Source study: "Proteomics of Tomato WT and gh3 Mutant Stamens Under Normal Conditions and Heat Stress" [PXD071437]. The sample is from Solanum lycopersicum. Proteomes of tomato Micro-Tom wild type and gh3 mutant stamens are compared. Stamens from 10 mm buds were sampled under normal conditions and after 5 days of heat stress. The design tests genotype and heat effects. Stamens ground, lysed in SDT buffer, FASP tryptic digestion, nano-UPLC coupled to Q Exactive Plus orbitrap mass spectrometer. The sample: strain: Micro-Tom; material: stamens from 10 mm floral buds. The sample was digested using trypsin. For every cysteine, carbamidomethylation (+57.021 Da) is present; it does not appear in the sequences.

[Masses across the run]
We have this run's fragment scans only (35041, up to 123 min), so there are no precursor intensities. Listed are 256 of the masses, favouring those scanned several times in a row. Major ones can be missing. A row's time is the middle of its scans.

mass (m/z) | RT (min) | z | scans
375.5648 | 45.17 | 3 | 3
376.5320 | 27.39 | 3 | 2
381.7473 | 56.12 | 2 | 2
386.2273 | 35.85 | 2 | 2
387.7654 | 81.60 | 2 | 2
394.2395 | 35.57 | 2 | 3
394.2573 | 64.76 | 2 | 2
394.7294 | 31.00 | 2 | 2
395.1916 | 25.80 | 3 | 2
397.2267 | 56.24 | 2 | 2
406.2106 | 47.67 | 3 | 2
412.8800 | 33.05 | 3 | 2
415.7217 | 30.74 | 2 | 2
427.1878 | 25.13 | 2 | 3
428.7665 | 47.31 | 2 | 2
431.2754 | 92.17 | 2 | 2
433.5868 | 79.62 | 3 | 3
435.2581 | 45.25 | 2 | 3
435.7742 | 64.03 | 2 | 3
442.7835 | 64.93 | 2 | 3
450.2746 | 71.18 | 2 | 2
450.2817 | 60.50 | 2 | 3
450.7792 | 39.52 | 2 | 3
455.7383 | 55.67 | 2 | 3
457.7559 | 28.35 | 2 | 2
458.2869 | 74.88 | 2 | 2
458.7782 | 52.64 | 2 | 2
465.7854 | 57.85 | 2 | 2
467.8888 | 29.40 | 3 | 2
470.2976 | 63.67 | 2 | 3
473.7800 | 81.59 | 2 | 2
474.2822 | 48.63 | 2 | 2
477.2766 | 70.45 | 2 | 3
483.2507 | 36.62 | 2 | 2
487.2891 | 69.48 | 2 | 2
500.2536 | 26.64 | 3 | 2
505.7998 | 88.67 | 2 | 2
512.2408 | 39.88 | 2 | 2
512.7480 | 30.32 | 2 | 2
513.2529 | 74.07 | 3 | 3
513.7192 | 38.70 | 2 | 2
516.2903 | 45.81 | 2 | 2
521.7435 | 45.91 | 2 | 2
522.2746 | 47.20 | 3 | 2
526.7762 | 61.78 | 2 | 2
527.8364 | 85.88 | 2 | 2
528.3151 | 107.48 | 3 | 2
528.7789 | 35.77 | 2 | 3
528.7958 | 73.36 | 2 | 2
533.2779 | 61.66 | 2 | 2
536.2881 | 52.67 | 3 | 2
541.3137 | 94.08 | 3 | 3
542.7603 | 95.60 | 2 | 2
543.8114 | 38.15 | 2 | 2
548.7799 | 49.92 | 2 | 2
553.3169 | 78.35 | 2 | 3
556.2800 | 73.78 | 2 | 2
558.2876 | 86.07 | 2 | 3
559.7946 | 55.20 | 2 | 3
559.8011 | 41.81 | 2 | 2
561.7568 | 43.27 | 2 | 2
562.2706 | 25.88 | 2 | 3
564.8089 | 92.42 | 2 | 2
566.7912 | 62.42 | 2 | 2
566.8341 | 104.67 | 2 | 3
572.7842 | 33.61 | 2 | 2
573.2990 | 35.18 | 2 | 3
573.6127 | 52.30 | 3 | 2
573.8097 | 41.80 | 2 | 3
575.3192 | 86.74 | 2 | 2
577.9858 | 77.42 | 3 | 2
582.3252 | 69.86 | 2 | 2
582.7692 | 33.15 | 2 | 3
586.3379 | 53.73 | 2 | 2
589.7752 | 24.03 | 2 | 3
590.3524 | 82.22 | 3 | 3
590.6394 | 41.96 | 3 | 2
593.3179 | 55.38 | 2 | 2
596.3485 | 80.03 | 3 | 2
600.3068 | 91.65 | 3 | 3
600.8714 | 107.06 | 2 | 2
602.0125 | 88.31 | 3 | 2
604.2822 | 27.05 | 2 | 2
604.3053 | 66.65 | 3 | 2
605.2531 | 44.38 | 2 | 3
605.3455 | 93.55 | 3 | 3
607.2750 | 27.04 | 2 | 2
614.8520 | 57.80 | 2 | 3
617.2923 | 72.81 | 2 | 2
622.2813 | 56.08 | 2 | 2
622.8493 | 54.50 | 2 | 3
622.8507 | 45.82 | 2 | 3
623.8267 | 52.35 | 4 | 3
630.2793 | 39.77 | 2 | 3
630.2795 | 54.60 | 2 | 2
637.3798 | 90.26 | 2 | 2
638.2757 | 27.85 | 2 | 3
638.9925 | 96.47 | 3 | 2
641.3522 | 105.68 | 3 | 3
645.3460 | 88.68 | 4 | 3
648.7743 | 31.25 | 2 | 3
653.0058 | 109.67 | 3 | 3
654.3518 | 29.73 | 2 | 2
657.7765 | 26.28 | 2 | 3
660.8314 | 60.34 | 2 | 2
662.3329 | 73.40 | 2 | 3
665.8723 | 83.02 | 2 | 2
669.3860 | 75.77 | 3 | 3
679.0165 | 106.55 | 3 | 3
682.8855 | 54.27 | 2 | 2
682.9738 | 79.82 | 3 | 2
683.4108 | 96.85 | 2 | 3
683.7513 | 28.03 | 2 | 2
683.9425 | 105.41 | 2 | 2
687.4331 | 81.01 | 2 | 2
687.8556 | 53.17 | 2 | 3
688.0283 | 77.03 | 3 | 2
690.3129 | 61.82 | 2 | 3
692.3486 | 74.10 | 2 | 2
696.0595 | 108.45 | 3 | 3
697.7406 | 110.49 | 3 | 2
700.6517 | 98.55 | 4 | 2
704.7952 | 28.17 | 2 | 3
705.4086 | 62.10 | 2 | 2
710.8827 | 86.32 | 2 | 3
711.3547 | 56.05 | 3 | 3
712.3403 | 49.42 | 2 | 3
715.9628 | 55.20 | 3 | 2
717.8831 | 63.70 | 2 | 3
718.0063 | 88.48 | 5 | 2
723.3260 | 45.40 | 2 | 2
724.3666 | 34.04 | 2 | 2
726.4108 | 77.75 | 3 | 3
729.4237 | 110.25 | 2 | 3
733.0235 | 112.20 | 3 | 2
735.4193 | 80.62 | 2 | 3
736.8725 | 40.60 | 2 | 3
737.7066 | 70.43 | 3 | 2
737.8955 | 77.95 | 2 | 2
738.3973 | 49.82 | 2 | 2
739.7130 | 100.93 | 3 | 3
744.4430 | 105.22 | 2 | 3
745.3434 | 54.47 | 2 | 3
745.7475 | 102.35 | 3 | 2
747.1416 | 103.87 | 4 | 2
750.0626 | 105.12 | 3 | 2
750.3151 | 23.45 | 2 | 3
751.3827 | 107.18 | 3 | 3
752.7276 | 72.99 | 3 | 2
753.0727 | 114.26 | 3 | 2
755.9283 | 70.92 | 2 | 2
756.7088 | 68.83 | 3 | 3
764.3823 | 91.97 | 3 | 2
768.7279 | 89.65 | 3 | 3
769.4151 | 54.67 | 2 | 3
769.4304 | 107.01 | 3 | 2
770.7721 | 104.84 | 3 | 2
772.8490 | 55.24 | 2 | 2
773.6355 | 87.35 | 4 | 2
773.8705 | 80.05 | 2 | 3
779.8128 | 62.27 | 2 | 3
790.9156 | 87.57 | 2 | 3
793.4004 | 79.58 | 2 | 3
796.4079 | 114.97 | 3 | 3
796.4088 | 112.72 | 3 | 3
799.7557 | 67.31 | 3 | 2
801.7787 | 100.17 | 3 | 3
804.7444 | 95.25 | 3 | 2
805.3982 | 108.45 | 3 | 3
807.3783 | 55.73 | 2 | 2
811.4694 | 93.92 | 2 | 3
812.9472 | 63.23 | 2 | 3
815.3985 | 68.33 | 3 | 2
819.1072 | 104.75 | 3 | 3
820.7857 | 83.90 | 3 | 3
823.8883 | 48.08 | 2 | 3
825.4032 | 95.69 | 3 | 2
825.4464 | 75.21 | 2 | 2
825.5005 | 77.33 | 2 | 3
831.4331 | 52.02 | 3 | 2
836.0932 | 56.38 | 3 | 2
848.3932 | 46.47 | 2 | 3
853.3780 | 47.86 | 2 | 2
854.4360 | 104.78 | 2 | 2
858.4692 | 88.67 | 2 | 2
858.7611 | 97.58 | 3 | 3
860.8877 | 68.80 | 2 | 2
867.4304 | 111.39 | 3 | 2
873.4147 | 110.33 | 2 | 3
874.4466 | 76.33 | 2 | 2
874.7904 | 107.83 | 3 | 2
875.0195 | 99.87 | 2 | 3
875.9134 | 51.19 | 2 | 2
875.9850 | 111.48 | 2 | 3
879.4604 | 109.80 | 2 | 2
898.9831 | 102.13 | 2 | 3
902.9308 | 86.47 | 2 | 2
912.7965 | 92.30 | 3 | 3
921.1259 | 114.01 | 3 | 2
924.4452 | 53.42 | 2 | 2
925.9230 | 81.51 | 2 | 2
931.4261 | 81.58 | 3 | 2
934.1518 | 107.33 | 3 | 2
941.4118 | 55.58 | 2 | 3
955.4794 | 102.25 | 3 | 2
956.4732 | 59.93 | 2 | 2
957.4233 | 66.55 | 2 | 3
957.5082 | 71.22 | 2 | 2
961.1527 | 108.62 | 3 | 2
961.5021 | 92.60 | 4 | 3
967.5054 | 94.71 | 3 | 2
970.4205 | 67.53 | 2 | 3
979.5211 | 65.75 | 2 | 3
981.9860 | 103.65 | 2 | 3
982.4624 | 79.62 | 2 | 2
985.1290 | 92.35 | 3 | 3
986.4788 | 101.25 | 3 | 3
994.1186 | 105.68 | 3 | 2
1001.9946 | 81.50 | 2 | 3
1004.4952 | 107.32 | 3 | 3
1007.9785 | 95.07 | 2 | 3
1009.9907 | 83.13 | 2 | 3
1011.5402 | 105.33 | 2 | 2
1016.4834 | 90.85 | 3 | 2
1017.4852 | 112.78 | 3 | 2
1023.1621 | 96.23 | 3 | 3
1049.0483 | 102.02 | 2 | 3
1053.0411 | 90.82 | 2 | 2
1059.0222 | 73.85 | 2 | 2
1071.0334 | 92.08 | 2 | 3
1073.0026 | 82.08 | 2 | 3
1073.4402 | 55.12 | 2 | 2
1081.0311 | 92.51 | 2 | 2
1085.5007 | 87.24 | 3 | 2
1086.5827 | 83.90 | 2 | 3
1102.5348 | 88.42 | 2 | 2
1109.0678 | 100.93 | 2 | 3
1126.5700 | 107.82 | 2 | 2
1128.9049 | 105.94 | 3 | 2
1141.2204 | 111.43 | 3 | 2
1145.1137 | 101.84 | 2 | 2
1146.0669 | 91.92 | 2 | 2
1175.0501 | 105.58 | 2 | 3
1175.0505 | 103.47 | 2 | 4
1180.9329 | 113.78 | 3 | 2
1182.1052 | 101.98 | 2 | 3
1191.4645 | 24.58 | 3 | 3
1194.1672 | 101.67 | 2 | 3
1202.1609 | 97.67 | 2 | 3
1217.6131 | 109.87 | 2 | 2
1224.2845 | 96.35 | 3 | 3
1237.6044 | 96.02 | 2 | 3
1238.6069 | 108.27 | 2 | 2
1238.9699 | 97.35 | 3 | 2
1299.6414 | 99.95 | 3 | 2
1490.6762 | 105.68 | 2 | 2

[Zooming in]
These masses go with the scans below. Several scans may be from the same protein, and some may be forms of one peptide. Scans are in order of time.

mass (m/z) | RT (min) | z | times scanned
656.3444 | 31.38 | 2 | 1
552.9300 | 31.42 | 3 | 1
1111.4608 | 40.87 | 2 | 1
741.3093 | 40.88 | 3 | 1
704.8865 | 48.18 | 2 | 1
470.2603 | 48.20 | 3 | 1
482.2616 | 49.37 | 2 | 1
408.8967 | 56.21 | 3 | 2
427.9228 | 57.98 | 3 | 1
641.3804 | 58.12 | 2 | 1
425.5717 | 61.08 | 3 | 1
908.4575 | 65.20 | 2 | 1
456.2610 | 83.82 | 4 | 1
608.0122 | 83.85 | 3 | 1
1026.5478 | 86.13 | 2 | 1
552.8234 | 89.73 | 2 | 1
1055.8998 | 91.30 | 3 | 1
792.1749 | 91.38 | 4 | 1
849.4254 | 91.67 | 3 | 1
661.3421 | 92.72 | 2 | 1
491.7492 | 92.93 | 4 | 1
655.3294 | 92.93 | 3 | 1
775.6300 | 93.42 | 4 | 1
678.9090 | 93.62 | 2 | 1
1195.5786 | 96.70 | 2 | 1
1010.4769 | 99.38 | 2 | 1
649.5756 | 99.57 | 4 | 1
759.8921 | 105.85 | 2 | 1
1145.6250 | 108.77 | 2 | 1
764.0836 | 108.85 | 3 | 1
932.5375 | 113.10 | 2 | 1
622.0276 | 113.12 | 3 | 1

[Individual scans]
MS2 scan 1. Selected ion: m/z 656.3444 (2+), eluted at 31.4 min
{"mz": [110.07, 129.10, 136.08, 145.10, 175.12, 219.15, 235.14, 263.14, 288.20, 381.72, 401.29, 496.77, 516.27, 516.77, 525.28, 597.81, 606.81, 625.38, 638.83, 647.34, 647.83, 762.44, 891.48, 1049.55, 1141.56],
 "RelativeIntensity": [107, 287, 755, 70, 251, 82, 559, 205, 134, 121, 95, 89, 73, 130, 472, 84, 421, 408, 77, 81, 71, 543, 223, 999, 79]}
Peak identities: y1 +R (175.12) | y2 +L (288.20) | y3 +I (401.29) | y5 +SH (625.38) | y6 +H (762.44) | y6++ (381.72) | y7 +E (891.48) | y8++ +T (496.77) | y9 +G (1049.55) | y9++ (525.28) | y10++ +Y (606.81) | b2 +VY (263.14) | y9-H2O++ (516.27) | y9-NH3++ (516.77) | y10-H2O++ (597.81) | a2 (235.14) | parent-H2O++ (647.34) | parent-NH3++ (647.83) | immonium H (110.07) | immonium Y (136.08)
Suggested sequence: VYGTEHSHILR
Assignment confidence: very strong
Protein: Sucrose synthase (P49037)

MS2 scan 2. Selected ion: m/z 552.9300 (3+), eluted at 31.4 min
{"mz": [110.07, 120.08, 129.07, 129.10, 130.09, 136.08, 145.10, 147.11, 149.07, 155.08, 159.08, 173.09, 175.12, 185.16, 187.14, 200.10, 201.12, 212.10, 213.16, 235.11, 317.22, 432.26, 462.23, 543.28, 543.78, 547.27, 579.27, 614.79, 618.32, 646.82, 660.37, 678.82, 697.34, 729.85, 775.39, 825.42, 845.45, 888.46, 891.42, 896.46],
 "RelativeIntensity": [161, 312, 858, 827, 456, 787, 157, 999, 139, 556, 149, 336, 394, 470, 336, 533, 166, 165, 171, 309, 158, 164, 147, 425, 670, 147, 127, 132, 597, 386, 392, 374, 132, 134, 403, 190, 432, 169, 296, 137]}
Peak identities: none
Suggested sequence: no confident match

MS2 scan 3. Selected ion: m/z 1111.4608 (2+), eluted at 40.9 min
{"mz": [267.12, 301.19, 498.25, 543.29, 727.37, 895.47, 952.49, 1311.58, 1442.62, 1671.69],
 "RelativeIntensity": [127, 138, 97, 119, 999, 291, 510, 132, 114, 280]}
Peak identities: y3 +GPK (301.19) | y7 (543.29) | y9 +PS (727.37) | y11 +PA (895.47) | y12 +G (952.49) | y15 +DDE (1311.58) | y16 +M (1442.62) | y19 +GGD (1671.69) | a2 (267.12)
Suggested sequence: MYQGAGGDMDDEGPAPSGGGAGPK
Assignment confidence: strong
Protein: Heat shock cognate 70 kDa protein 2 (HSC-2, P27322)

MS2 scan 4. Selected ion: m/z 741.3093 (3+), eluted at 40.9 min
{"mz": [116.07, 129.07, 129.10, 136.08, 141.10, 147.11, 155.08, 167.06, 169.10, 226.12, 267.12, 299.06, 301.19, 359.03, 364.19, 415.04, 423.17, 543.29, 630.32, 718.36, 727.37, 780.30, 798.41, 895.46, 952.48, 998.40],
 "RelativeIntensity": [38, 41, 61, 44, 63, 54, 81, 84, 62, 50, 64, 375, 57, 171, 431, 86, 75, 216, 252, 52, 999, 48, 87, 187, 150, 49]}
Same neutral mass as scan 3, at another charge and at about the same time. The peaks in common include that scan's y3, y7, y9, y11 and y12.
Peak identities: y1 +K (147.11) | y3 +GP (301.19) | y7 (543.29) | y8 +S (630.32) | y9 +P (727.37) | y9++ (364.19) | y10 +A (798.41) | y11 +P (895.46) | y12 +G (952.48) | b3 +MYQ (423.17) | b8 (780.30) | y1-H2O (129.10) | a2 (267.12) | internal GA (129.07) | internal PA-CO (141.10) | internal GP (155.08) | internal PA (169.10) | internal GPA (226.12) | immonium Y (136.08)
Suggested sequence: MYQGAGGDMDDEGPAPSGGGAGPK
Assignment confidence: strong
Protein: Heat shock cognate 70 kDa protein 2 (HSC-2, P27322)

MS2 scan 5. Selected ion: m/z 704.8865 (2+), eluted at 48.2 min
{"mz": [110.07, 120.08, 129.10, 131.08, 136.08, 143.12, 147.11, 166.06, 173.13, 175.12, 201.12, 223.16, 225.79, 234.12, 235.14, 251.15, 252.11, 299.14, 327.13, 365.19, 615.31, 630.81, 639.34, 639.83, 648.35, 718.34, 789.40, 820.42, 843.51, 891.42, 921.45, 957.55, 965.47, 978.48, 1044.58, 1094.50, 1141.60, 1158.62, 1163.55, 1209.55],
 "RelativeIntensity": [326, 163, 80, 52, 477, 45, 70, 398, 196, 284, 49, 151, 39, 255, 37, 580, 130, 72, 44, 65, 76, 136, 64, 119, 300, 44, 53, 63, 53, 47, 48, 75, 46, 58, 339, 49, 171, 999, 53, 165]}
Peak identities: y1 +R (175.12) | y7 (843.51) | y8 +N (957.55) | y9 +S (1044.58) | y10 +N (1158.62) | y11++ +H (648.35) | b2 +IH (251.15) | b3 +N (365.19) | y10-NH3 (1141.60) | y11-H2O++ (639.34) | y11-NH3++ (639.83) | a2 (223.16) | internal HN (252.11) | immonium H (110.07)
Suggested sequence: IHNSNTLQNVLR
Assignment confidence: very strong
Protein: Sucrose synthase (P49037)

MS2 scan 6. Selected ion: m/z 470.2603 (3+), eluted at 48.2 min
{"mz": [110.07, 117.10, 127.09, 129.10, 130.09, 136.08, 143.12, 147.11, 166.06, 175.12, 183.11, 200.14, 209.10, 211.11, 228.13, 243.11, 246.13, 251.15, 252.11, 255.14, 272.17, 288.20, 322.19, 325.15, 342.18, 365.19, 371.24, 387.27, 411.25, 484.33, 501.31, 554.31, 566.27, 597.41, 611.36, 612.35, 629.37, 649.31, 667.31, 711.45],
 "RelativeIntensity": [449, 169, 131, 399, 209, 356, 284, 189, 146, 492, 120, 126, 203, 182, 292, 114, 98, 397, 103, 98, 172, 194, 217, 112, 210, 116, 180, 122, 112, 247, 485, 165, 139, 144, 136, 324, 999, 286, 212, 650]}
The same neutral mass as scan 5, in a different charge state and at about the same time. The peaks in common include scan 5's b2, b3 and y1.
Peak identities: y1 +R (175.12) | y2 +L (288.20) | y3 +V (387.27) | y4 +N (501.31) | y5 +Q (629.37) | b2 +IH (251.15) | b3 +N (365.19) | b5 +SN (566.27) | y5-NH3 (612.35) | b6-H2O (649.31) | internal QN (243.11) | internal HN (252.11) | internal QNV (342.18) | immonium H (110.07)
Suggested sequence: IHNSNTLQNVLR
Assignment confidence: very strong
Protein: Sucrose synthase (P49037)

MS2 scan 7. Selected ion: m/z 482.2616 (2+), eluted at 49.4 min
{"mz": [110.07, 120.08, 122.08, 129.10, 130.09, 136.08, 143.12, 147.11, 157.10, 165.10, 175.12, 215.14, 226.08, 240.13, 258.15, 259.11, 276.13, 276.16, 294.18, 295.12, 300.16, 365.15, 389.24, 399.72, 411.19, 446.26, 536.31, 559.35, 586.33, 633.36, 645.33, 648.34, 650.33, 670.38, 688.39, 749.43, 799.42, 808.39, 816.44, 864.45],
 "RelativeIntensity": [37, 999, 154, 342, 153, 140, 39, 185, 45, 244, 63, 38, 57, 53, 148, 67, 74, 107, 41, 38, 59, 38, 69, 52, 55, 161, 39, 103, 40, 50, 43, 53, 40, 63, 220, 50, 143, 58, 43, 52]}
Peak identities: y1 +K (147.11) | y2 +E (276.16) | y3 +L (389.24) | y4 +G (446.26) | y5 +I (559.35) | y6 +E (688.39) | y7 +Q (816.44) | b2 +FQ (276.13) | y1-H2O (129.10) | y1-NH3 (130.09) | y2-H2O (258.15) | y6-H2O (670.38) | y7-NH3 (799.42) | y7-H2O++ (399.72) | b2-NH3 (259.11) | internal EIG (300.16) | immonium F (120.08)
Suggested sequence: FQEIGLEK
Assignment confidence: very strong
Protein: Sucrose synthase (P49037)

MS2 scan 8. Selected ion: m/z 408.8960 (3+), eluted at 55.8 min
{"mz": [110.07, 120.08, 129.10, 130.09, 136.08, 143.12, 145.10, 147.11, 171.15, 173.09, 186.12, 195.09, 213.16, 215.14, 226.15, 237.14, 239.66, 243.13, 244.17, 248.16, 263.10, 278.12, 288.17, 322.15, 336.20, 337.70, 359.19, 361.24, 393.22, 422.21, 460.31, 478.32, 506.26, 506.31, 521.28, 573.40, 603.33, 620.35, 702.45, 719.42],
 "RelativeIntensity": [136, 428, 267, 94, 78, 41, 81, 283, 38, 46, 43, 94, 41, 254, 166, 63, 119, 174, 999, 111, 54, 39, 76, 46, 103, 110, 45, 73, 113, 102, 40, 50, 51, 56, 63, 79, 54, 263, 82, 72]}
Peak identities: y1 +K (147.11) | y2 +P (244.17) | y3 +D (359.19) | y4 +F (506.26) | b3 +VVH (336.20) | b4 +G (393.22) | b5 +I (506.31) | b6 +N (620.35) | b7 +V (719.42) | y1-H2O (129.10) | y1-NH3 (130.09) | y2-H2O (226.15) | b6-NH3 (603.33) | a2 (171.15) | a5 (478.32) | internal HG (195.09) | internal VH (237.14) | internal FD (263.10) | internal HGIN (422.21) | immonium H (110.07) | immonium F (120.08)
Suggested sequence: VVHGINVFDPK
Assignment confidence: very strong
Protein: Sucrose synthase (P49037)

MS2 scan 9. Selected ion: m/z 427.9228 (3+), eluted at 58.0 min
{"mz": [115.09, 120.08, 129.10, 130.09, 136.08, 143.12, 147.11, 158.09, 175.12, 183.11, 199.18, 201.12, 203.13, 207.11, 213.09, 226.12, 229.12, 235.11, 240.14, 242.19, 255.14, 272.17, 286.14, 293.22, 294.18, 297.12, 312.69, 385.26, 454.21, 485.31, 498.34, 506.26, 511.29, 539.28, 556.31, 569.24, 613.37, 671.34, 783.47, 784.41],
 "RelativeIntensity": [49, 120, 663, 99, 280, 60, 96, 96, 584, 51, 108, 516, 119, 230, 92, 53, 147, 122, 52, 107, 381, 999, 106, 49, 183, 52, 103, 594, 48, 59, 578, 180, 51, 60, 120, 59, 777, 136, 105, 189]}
Peak identities: y1 +R (175.12) | y2 +P (272.17) | y3 +I (385.26) | y4 +I (498.34) | y5 +D (613.37) | y7 +GL (783.47) | b2 +IK (242.19) | b5 +EQG (556.31) | b7 +LD (784.41) | y1-NH3 (158.09) | y2-NH3 (255.14) | b5-NH3 (539.28) | internal LD-CO (201.12) | internal LD (229.12) | internal GLD (286.14)
Suggested sequence: IKEQGLDIIPR
Assignment confidence: very strong
Protein: Sucrose synthase (P49037)

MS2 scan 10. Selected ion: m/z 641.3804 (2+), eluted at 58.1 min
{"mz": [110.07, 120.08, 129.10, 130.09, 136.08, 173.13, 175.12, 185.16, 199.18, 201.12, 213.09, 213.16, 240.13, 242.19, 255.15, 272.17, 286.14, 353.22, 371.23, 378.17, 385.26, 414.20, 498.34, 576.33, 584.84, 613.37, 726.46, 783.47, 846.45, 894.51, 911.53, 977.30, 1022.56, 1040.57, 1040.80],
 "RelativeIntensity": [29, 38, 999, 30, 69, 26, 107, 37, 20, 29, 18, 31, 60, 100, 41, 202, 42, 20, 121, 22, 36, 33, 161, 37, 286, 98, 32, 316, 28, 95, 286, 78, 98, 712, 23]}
The same neutral mass as scan 9, at another charge and at about the same time. The peaks in common include that scan's b2, y1, y2, y3, y4, y5 and y7.
Peak identities: y1 +R (175.12) | y2 +P (272.17) | y3 +I (385.26) | y4 +I (498.34) | y5 +D (613.37) | y6 +L (726.46) | y7 +G (783.47) | y8 +Q (911.53) | y9 +E (1040.57) | y10++ +K (584.84) | b2 +IK (242.19) | b3 +E (371.23) | y2-NH3 (255.15) | y8-NH3 (894.51) | y9-H2O (1022.56) | y10-NH3++ (576.33) | b3-H2O (353.22) | internal GLD (286.14) | internal QGLD (414.20)
Suggested sequence: IKEQGLDIIPR
Assignment confidence: very strong
Protein: Sucrose synthase (P49037)

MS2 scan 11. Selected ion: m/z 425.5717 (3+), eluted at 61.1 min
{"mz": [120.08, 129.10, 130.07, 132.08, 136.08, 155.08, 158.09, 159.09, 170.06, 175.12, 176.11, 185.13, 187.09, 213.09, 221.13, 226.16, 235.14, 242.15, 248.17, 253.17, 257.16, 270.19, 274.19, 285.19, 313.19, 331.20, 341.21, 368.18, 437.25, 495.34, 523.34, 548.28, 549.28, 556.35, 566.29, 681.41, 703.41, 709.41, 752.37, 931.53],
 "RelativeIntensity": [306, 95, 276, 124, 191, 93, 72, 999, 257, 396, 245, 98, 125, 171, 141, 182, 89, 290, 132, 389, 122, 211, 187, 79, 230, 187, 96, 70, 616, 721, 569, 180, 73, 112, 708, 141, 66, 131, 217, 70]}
Peak identities: y1 +R (175.12) | y2 +V (274.19) | y3 +Y (437.25) | y4 +E (566.29) | y5 +W (752.37) | b2 +LR (270.19) | b5 +PGV (523.34) | b6 +W (709.41) | y1-NH3 (158.09) | y2-NH3 (257.16) | y4-H2O (548.28) | y5-NH3++ (368.18) | b2-NH3 (253.17) | a5 (495.34) | internal PG (155.08) | immonium Y (136.08) | immonium W (159.09)
Suggested sequence: LRPGVWEYVR
Assignment confidence: very strong
Protein: Sucrose synthase (P49037)

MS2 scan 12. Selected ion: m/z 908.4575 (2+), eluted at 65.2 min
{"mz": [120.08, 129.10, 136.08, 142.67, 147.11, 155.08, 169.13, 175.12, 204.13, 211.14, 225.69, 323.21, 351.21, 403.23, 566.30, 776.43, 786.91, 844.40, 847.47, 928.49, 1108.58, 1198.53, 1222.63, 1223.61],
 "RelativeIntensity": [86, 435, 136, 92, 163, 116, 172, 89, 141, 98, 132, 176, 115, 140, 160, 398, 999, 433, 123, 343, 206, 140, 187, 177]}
Peak identities: y1 +K (147.11) | y2 +G (204.13) | y5 +GAA (403.23) | y6 +Y (566.30) | y8 +PI (776.43) | y9 +A (847.47) | y12 +GGF (1108.58) | y13 +N (1222.63) | y17++ (786.91) | y1-H2O (129.10) | internal PG (155.08) | internal PI (211.14) | internal PGPV (351.21) | immonium F (120.08) | immonium Y (136.08)
Suggested sequence: ENPGPVNGGFAPIYGAAGK
Assignment confidence: very strong
Protein: Sphingosine-1-phosphate lyase (A0A3Q7GHJ8)

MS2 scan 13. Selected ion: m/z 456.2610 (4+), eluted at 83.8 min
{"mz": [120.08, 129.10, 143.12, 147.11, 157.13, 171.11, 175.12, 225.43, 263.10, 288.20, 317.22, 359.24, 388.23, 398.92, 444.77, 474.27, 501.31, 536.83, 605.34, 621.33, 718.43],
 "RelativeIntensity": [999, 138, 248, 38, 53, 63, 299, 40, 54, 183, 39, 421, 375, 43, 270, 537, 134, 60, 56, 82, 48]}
Peak identities: y1 +R (175.12) | y2 +I (288.20) | y3 +A (359.24) | y4 +D (474.27) | y5 +F (621.33) | b2 +GI (171.11) | b7++ (388.23) | b8++ +L (444.77) | b9++ +L (501.31) | b10++ +A (536.83) | a2 (143.12) | internal FD (263.10) | immonium F (120.08)
Suggested sequence: GILKPHELLAEFDAIR
Assignment confidence: very strong
Protein: Sucrose synthase (P49037)

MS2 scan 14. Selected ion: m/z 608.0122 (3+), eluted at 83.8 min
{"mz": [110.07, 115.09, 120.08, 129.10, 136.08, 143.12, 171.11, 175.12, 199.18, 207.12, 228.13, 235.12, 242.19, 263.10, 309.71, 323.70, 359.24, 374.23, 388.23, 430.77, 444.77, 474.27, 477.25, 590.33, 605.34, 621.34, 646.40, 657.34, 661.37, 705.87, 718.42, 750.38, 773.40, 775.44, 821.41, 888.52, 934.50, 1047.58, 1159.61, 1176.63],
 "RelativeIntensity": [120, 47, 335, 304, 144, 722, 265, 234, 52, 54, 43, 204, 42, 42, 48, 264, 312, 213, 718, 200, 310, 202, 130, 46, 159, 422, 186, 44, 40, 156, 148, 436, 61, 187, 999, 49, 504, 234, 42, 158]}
Same neutral mass as scan 13, in a different charge state and at about the same time. Recurring here: scan 13's b2, b7++, b8++, y1, y3, y4 and y5.
Peak identities: y1 +R (175.12) | y3 +AI (359.24) | y4 +D (474.27) | y5 +F (621.34) | y6 +E (750.38) | y7 +A (821.41) | y8 +L (934.50) | y9 +L (1047.58) | y10 +E (1176.63) | y11++ +H (657.34) | y12++ +P (705.87) | b2 +GI (171.11) | b6 (646.40) | b6++ (323.70) | b7 +E (775.44) | b7++ (388.23) | b8 +L (888.52) | b8++ (444.77) | y10-NH3 (1159.61) | a2 (143.12) | internal PH-CO (207.12) | internal PH (235.12) | internal LK (242.19) | internal FD (263.10) | internal PHEL (477.25) | internal PHELL (590.33) | internal PHELLA (661.37) | immonium H (110.07) | immonium F (120.08)
Suggested sequence: GILKPHELLAEFDAIR
Assignment confidence: very strong
Protein: Sucrose synthase (P49037)

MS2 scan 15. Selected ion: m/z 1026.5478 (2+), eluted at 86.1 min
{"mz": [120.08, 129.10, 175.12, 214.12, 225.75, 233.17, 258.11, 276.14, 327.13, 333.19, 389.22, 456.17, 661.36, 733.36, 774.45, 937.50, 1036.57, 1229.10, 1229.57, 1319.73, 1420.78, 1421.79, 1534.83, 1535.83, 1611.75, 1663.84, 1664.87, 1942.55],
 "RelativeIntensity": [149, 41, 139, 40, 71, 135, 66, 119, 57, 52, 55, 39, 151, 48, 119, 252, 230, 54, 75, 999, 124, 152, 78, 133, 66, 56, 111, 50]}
Peak identities: y1 +R (175.12) | y3 +AS (333.19) | y6 +TNL (661.36) | y7 +I (774.45) | y8 +Y (937.50) | y9 +V (1036.57) | y12 +PSV (1319.73) | y13 +T (1420.78) | y14 +N (1534.83) | y15 +E (1663.84) | b3 +LFQ (389.22) | b6 +ENT (733.36) | a2 (233.17) | internal QE (258.11) | internal FQ (276.14) | immonium F (120.08) | y13 M+1 (1421.79) | y14 M+1 (1535.83)
Suggested sequence: LFQENTPSVVYITNLASR
Assignment confidence: strong
Protein: PDZ domain-containing protein (LOC101250650, A0A3Q7F9P6)

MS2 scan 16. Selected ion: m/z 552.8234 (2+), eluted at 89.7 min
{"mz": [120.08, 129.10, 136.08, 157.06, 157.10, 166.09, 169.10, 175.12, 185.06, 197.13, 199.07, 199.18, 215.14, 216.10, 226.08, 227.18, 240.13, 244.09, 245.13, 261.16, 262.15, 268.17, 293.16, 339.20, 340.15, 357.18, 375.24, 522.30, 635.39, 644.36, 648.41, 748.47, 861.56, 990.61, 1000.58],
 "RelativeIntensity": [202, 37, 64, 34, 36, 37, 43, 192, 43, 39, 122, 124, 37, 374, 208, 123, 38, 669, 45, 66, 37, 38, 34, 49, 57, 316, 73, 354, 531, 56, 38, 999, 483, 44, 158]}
Peak identities: y1 +R (175.12) | y2 +S (262.15) | y3 +L (375.24) | y4 +F (522.30) | y5 +L (635.39) | y6 +L (748.47) | y7 +I (861.56) | b2 +NE (244.09) | b3 +I (357.18) | y2-NH3 (245.13) | b2-H2O (226.08) | b3-NH3 (340.15) | a2 (216.10) | internal IL-CO (199.18) | internal IL (227.18) | internal LF (261.16) | immonium F (120.08)
Suggested sequence: NEILLFLSR
Assignment confidence: very strong
Protein: Sucrose synthase (P49037)

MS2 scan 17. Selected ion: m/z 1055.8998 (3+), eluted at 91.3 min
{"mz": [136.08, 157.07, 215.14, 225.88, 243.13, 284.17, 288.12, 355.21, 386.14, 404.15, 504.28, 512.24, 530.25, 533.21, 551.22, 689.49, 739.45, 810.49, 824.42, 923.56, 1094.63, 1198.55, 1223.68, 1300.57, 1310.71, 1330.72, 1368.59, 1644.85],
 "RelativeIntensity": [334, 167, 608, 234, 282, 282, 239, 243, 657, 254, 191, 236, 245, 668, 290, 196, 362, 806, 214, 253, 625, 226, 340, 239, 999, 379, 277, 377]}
Peak identities: y2 +HK (284.17) | y3 +A (355.21) | y7 (739.45) | y8 +A (810.49) | y9 +L (923.56) | y11 +GN (1094.63) | y12 +E (1223.68) | y13 +S (1310.71) | y16 +GNY (1644.85) | b2 +EI (243.13) | b5 +SAE (530.25) | b5-H2O (512.24) | b8-H2O (824.42) | a2 (215.14) | internal SAE (288.12) | immonium Y (136.08)
Suggested sequence: EISAELQAKPDLIIGNYSEGNLAASLLAHK
Assignment confidence: strong
Protein: Sucrose synthase (P49037)

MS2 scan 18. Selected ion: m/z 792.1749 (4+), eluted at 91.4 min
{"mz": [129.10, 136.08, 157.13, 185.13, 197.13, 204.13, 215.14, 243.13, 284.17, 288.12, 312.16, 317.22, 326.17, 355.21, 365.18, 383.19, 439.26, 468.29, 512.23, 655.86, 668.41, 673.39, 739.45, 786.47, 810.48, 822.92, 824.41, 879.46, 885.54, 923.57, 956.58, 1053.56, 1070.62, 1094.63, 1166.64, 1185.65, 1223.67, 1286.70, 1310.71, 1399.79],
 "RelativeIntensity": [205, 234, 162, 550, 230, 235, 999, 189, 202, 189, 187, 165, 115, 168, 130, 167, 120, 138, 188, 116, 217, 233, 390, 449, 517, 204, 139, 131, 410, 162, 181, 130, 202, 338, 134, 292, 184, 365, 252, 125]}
Same neutral mass as scan 17, at another charge and at about the same time. Recurring here: scan 17's y2, y3, y7, y8, y9, y11, y12 and y13.
Peak identities: y2 +HK (284.17) | y3 +A (355.21) | y4 +L (468.29) | y6 +SL (668.41) | y7 +A (739.45) | y8 +A (810.48) | y9 +L (923.57) | y11 +GN (1094.63) | y12 +E (1223.67) | y13 +S (1310.71) | y13++ (655.86) | y16++ +GNY (822.92) | y17++ +I (879.46) | b2 +EI (243.13) | y1-H2O (129.10) | b3-H2O (312.16) | b4-H2O (383.19) | b5-H2O (512.23) | b8-H2O (824.41) | a2 (215.14) | internal SAE (288.12) | internal PDL (326.17) | internal PDLI (439.26) | immonium Y (136.08)
Suggested sequence: EISAELQAKPDLIIGNYSEGNLAASLLAHK
Assignment confidence: strong
Protein: Sucrose synthase (P49037)
Another precursor seems to contribute: IALTDNAVIEQVLGK, charge 2, m/z 792.45; its peaks: b2 (185.13) | y2 (204.13) | y3 (317.22) | y6 (673.39) | y7 (786.47) | y8 (885.54) | y9 (956.58) | y10 (1070.62) | y11 (1185.65) | y12 (1286.70) | y13 (1399.79)

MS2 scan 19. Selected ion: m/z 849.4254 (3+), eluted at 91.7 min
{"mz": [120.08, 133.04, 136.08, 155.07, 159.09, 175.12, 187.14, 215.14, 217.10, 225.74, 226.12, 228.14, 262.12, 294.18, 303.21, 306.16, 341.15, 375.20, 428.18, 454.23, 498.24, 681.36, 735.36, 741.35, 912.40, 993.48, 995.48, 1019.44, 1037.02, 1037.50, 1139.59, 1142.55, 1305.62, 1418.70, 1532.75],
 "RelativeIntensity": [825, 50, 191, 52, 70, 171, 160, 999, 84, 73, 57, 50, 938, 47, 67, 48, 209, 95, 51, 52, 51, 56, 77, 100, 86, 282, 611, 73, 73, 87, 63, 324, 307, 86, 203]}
Peak identities: y1 +R (175.12) | y2 +K (303.21) | y6 (735.36) | y8 +PY (995.48) | y8++ (498.24) | y9 +F (1142.55) | y10 +Y (1305.62) | y11 +L (1418.70) | y12 +N (1532.75) | y17++ (993.48) | y18++ +S (1037.02) | b2 +FN (262.12) | b3 +I (375.20) | internal PGA (226.12) | internal NI (228.14) | internal PGAD (341.15) | internal PGADI (454.23) | immonium F (120.08) | immonium Y (136.08)
Suggested sequence: FNIVSPGADINLYFPYSESEKR
Assignment confidence: very strong
Protein: Sucrose synthase (P49037)

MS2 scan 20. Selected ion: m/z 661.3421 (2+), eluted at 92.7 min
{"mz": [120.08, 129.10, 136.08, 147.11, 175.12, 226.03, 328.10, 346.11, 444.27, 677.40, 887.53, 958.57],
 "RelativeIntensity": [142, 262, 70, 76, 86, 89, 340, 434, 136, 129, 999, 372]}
Peak identities: y1 +R (175.12) | y5 (677.40) | y7 +PL (887.53) | y7++ (444.27) | y8 +A (958.57) | b3-H2O (346.11) | immonium F (120.08)
Suggested sequence: ESM[Oxidation]APLLEFLR
Assignment confidence: strong
Protein: Sucrose synthase (P49037)

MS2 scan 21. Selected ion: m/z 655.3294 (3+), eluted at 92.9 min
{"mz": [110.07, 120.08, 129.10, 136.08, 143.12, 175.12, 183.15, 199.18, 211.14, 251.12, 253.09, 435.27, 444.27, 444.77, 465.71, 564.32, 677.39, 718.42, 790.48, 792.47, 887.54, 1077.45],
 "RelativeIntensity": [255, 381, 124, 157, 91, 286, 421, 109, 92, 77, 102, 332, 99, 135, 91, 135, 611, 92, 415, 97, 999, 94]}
Relative to scan 20, the neutral mass is about 642.30 Da heavier. Shared peaks include that scan's y1, y5, y7 and y7++.
Peak identities: y1 +R (175.12) | y3 +FL (435.27) | y4 +E (564.32) | y5 +L (677.39) | y6 +L (790.48) | y7 +P (887.54) | y7++ (444.27) | b9 (1077.45) | a2 (251.12) | internal PL-CO (183.15) | internal PL (211.14) | internal HD (253.09) | immonium H (110.07) | immonium F (120.08)
Suggested sequence: MFHDKESMAPLLEFLR
Assignment confidence: strong
Protein: Sucrose synthase (P49037)

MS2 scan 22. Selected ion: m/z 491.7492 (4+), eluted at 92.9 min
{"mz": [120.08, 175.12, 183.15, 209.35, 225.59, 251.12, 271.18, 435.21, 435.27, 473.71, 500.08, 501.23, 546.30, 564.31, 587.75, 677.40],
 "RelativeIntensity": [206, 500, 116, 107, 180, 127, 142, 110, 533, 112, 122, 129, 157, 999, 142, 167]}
Same neutral mass as scan 21, in a different charge state and at about the same time. Recurring here: that scan's y1, y3, y4 and y5.
Peak identities: y1 +R (175.12) | y3 +FL (435.27) | y4 +E (564.31) | y5 +L (677.40) | b10++ (587.75) | y2-NH3 (271.18) | y4-H2O (546.30) | a2 (251.12) | immonium F (120.08)
Suggested sequence: MFHDKESMAPLLEFLR
Assignment confidence: strong
Protein: Sucrose synthase (P49037)

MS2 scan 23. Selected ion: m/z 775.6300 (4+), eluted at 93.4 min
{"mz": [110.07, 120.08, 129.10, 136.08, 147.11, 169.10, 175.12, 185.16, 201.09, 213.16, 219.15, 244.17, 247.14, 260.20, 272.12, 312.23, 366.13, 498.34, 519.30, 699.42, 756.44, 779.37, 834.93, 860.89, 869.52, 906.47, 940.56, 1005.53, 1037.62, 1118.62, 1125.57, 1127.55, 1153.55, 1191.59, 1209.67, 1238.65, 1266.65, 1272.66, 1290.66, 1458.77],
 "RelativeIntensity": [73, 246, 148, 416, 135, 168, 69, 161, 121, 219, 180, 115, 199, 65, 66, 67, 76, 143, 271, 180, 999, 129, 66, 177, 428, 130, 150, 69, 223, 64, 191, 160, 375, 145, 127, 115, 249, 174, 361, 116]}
Peak identities: y1 +K (147.11) | y2 +L (260.20) | y4 +CV (519.30) | y9 (1127.55) | y13++ (779.37) | y14++ +Y (860.89) | b10 (1153.55) | b11 +L (1266.65) | y1-H2O (129.10) | a10 (1125.57) | a11 (1238.65) | internal YSD (366.13) | immonium H (110.07) | immonium F (120.08) | immonium Y (136.08)
Suggested sequence: LTAFHPEIDELLYSDVENDEHLCVLK
Assignment confidence: strong
Protein: Sucrose synthase (P49037)

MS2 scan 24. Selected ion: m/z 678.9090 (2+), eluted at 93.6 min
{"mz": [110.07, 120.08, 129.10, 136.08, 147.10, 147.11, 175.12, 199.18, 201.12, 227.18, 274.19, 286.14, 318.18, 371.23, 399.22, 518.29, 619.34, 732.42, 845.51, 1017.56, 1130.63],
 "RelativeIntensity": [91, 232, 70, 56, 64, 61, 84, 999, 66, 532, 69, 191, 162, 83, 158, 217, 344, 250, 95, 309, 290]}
Peak identities: y1 +K (147.11) | y3 +NG (318.18) | y5 +SI (518.29) | y6 +T (619.34) | y7 +I (732.42) | y8 +I (845.51) | y10 +GD (1017.56) | y11 +L (1130.63) | b2 +LI (227.18) | y1-H2O (129.10) | a2 (199.18) | internal SI (201.12) | internal LGD (286.14) | internal ILGD (399.22)
Suggested sequence: LILGDIITSINGK
Assignment confidence: very strong
Protein: PDZ domain-containing protein (LOC101250650, A0A3Q7F9P6)

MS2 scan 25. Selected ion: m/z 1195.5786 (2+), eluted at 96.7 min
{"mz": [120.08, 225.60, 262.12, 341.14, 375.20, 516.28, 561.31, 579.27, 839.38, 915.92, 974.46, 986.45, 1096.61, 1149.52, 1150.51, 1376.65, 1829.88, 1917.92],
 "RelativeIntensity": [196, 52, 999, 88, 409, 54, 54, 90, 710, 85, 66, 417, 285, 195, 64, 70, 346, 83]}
Compared with scan 19, the neutral mass is about 156.11 Da lighter. Shared peaks include that scan's b2 and b3. Moved by the same mass: that scan's y8 to 839.38 (y7 here), y9 to 986.45 (y8 here), y10 to 1149.52 (y9 here), y12 to 1376.65 (y11 here).
Peak identities: y5 (579.27) | y7 +PY (839.38) | y8 +F (986.45) | y9 +Y (1149.52) | y11 +NL (1376.65) | y16 (1829.88) | b2 +FN (262.12) | b3 +I (375.20) | b5 +VS (561.31) | internal PGAD (341.14) | immonium F (120.08)
Suggested sequence: FNIVSPGADINLYFPYSESEK
Assignment confidence: strong
Protein: Sucrose synthase (P49037)

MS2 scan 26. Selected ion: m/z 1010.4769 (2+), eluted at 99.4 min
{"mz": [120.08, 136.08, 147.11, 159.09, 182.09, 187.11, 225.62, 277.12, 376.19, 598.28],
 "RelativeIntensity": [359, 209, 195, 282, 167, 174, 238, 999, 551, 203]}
Peak identities: y1 +K (147.11) | b2 +FE (277.12) | b3 +V (376.19) | immonium F (120.08) | immonium Y (136.08) | immonium W (159.09)
Suggested sequence: FEVWPYM[Oxidation]ETFIEDVAK
Assignment confidence: very weak
Protein: Sucrose synthase (P49037), if the peptide is right

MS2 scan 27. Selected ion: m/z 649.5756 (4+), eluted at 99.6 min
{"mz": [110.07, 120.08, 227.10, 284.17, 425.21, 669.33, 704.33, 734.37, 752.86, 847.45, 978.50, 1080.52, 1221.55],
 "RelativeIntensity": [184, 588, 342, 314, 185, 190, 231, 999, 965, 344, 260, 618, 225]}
Peak identities: y2 +HK (284.17) | y8 (1080.52) | y11++ +PET (704.33) | y12++ +P (752.86) | b6 (734.37) | b7 +I (847.45) | b8 +M (978.50) | internal PE (227.10) | internal PPET (425.21) | immonium H (110.07) | immonium F (120.08)
Suggested sequence: KAEEYLIMLPPETPFFEFEHK
Assignment confidence: strong
Protein: Sucrose synthase (P49037)

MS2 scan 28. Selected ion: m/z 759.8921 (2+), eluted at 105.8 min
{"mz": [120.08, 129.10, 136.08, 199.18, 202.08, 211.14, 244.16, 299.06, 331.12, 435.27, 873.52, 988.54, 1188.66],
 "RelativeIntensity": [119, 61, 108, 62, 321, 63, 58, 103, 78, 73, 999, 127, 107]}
Peak identities: y3 +FLR (435.27) | y7 (873.52) | y8 +D (988.54) | y10 +SL (1188.66) | b2 +SN (202.08) | b3 +E (331.12) | internal PL (211.14) | immonium F (120.08)
Suggested sequence: SNESLDPLLDFLR
Assignment confidence: strong
Protein: a variant or close relative of Sucrose synthase (P49037)

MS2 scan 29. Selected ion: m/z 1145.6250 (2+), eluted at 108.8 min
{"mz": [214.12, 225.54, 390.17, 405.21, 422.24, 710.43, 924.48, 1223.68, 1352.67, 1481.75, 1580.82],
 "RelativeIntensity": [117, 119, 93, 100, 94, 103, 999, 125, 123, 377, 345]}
Peak identities: y3 +QFK (422.24) | y7 (924.48) | y10 +LSV (1223.68) | y12 +EE (1481.75) | y13 +V (1580.82) | b2 +VN (214.12) | b7 (710.43) | y3-NH3 (405.21) | internal PEY (390.17)
Suggested sequence: VNVNALVVEELSVPEYLQFK
Assignment confidence: strong
Protein: Sucrose synthase (P49037)

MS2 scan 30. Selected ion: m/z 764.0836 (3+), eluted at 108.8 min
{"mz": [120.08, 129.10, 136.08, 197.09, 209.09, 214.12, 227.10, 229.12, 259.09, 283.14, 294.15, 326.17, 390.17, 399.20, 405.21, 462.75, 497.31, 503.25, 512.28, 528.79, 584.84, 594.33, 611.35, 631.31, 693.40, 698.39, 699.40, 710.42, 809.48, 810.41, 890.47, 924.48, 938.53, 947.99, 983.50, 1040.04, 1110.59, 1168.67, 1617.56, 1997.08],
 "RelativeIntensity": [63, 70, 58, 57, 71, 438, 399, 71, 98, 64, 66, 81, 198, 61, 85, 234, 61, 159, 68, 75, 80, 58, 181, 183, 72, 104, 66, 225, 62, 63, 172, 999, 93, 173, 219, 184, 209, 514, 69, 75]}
Same neutral mass as scan 29, in a different charge state and at about the same time. Recurring here: that scan's b2, b7 and y7.
Peak identities: y5 (698.39) | y7 +PE (924.48) | y7++ (462.75) | y8++ +V (512.28) | y9 +S (1110.59) | b2 +VN (214.12) | b6 (611.35) | b7 +V (710.42) | b8 +V (809.48) | b9 +E (938.53) | b18 (1997.08) | y1-H2O (129.10) | y3-NH3 (405.21) | y6-NH3 (810.41) | b2-NH3 (197.09) | b6-NH3 (594.33) | b7-NH3 (693.40) | internal PE-H2O (209.09) | internal PE (227.10) | internal VE (229.12) | internal EE (259.09) | internal VPE (326.17) | internal PEY (390.17) | internal NVNA (399.20) | internal PEYL (503.25) | internal PEYLQ (631.31) | immonium F (120.08) | immonium Y (136.08)
Suggested sequence: VNVNALVVEELSVPEYLQFK
Assignment confidence: very strong
Protein: Sucrose synthase (P49037)

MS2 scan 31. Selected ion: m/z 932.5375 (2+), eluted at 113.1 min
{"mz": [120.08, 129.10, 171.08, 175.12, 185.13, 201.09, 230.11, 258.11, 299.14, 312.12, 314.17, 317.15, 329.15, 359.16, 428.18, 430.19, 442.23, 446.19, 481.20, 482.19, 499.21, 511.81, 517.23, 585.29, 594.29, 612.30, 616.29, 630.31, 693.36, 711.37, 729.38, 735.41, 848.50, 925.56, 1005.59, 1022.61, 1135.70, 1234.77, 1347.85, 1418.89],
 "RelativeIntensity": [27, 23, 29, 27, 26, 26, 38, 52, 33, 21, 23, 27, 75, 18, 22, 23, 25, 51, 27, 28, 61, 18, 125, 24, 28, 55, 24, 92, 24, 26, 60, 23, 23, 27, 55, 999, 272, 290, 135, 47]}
Peak identities: y1 +R (175.12) | y8 (925.56) | y9 +P (1022.61) | y9++ (511.81) | y10 +L (1135.70) | y11 +V (1234.77) | y12 +I (1347.85) | y13 +A (1418.89) | b3 +STQ (317.15) | b4 +E (446.19) | b5 +A (517.23) | b6 +I (630.31) | b7 +V (729.38) | y9-NH3 (1005.59) | b2-H2O (171.08) | b3-H2O (299.14) | b4-H2O (428.18) | b5-H2O (499.21) | b6-H2O (612.30) | b7-H2O (711.37) | internal AI (185.13) | internal EA (201.09) | internal TQ (230.11) | internal QE (258.11) | internal EAI (314.17) | internal QEA (329.15) | internal TQE (359.16) | internal TQEA (430.19) | internal QEAI (442.23)
Suggested sequence: STQEAIVLPPWVALAIR
Assignment confidence: very strong
Protein: Sucrose synthase (P49037)

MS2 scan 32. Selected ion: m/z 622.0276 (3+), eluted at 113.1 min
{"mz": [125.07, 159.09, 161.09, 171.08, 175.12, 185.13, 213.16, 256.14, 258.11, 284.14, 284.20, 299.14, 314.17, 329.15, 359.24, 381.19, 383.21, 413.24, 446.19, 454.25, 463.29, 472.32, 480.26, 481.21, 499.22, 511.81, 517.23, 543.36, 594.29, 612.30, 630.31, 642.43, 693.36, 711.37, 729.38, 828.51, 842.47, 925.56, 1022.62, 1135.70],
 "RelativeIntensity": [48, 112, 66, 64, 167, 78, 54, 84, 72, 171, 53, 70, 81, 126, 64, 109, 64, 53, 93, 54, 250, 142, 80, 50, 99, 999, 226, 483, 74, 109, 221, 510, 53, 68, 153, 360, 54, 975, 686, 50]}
The same neutral mass as scan 31, in a different charge state and at about the same time. Shared peaks include that scan's b5, b6, b7, y1, y8, y9, y9++ and y10.
Peak identities: y1 +R (175.12) | y3 +AI (359.24) | y4 +L (472.32) | y5 +A (543.36) | y6 +V (642.43) | y7 +W (828.51) | y8 +P (925.56) | y8++ (463.29) | y9 +P (1022.62) | y9++ (511.81) | y10 +L (1135.70) | b4 (446.19) | b5 +A (517.23) | b6 +I (630.31) | b7 +V (729.38) | b8 +L (842.47) | b2-H2O (171.08) | b3-H2O (299.14) | b5-H2O (499.22) | b6-H2O (612.30) | b7-H2O (711.37) | a2 (161.09) | internal AI (185.13) | internal IV (213.16) | internal PW-CO (256.14) | internal QE (258.11) | internal PW (284.14) | internal AIV (284.20) | internal EAI (314.17) | internal QEA (329.15) | internal PPW (381.19) | internal PWV (383.21) | internal EAIV (413.24) | internal PWVA (454.25) | internal PPWV (480.26) | immonium W (159.09)
Suggested sequence: STQEAIVLPPWVALAIR
Assignment confidence: very strong
Protein: Sucrose synthase (P49037)

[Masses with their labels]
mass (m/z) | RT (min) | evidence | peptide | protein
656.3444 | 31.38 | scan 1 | VYGTEHSHILR | Sucrose synthase (P49037)
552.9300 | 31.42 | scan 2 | unknown | -
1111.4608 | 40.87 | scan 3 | MYQGAGGDMDDEGPAPSGGGAGPK | HSC-2
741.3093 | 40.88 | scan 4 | MYQGAGGDMDDEGPAPSGGGAGPK | HSC-2
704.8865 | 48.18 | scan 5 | IHNSNTLQNVLR | Sucrose synthase (P49037)
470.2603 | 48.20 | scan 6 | IHNSNTLQNVLR | Sucrose synthase (P49037)
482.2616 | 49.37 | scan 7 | FQEIGLEK | Sucrose synthase (P49037)
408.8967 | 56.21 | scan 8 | VVHGINVFDPK | Sucrose synthase (P49037)
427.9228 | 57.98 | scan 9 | IKEQGLDIIPR | Sucrose synthase (P49037)
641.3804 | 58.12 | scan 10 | IKEQGLDIIPR | Sucrose synthase (P49037)
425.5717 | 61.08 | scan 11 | LRPGVWEYVR | Sucrose synthase (P49037)
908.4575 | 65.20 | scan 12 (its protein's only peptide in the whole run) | ENPGPVNGGFAPIYGAAGK | Sphingosine-1-phosphate lyase (A0A3Q7GHJ8) (rests on one peptide)
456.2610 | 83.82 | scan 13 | GILKPHELLAEFDAIR | Sucrose synthase (P49037)
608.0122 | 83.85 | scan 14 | GILKPHELLAEFDAIR | Sucrose synthase (P49037)
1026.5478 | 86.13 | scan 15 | LFQENTPSVVYITNLASR | PDZ domain-containing protein (A0A3Q7F9P6)
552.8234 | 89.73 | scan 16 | NEILLFLSR | Sucrose synthase (P49037)
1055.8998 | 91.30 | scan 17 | EISAELQAKPDLIIGNYSEGNLAASLLAHK | Sucrose synthase (P49037)
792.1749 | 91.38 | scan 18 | EISAELQAKPDLIIGNYSEGNLAASLLAHK | Sucrose synthase (P49037)
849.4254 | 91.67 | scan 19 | FNIVSPGADINLYFPYSESEKR | Sucrose synthase (P49037)
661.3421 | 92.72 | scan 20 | ESM[Oxidation]APLLEFLR | Sucrose synthase (P49037)
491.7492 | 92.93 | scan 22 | MFHDKESMAPLLEFLR | Sucrose synthase (P49037)
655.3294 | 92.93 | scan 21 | MFHDKESMAPLLEFLR | Sucrose synthase (P49037)
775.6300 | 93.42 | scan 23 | LTAFHPEIDELLYSDVENDEHLCVLK | Sucrose synthase (P49037)
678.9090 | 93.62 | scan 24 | LILGDIITSINGK | PDZ domain-containing protein (A0A3Q7F9P6)
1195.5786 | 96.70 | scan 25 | FNIVSPGADINLYFPYSESEK | Sucrose synthase (P49037)
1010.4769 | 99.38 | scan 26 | FEVWPYM[Oxidation]ETFIEDVAK (only a guess) | Sucrose synthase (P49037), if the peptide is right
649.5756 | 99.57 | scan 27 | KAEEYLIMLPPETPFFEFEHK | Sucrose synthase (P49037)
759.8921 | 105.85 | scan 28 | SNESLDPLLDFLR | a variant or close relative of Sucrose synthase (P49037)
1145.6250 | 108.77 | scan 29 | VNVNALVVEELSVPEYLQFK | Sucrose synthase (P49037)
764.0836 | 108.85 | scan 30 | VNVNALVVEELSVPEYLQFK | Sucrose synthase (P49037)
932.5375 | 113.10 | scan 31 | STQEAIVLPPWVALAIR | Sucrose synthase (P49037)
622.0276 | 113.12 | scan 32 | STQEAIVLPPWVALAIR | Sucrose synthase (P49037)

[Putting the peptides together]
- Scans 1, 5, 6, 7, 8, 9, 10, 11, 13, 14, 16, 17, 18, 19, 20, 21, 22, 23, 25, 27, 28, 29, 30, 31 and 32: 18 peptides of Sucrose synthase (P49037) or of its close relatives. Scan 26 may belong here too.
- Scans 15 and 24: 2 peptides of PDZ domain-containing protein (LOC101250650, A0A3Q7F9P6). These scans cover residues 115-132 and 373-385 of its 430 residues.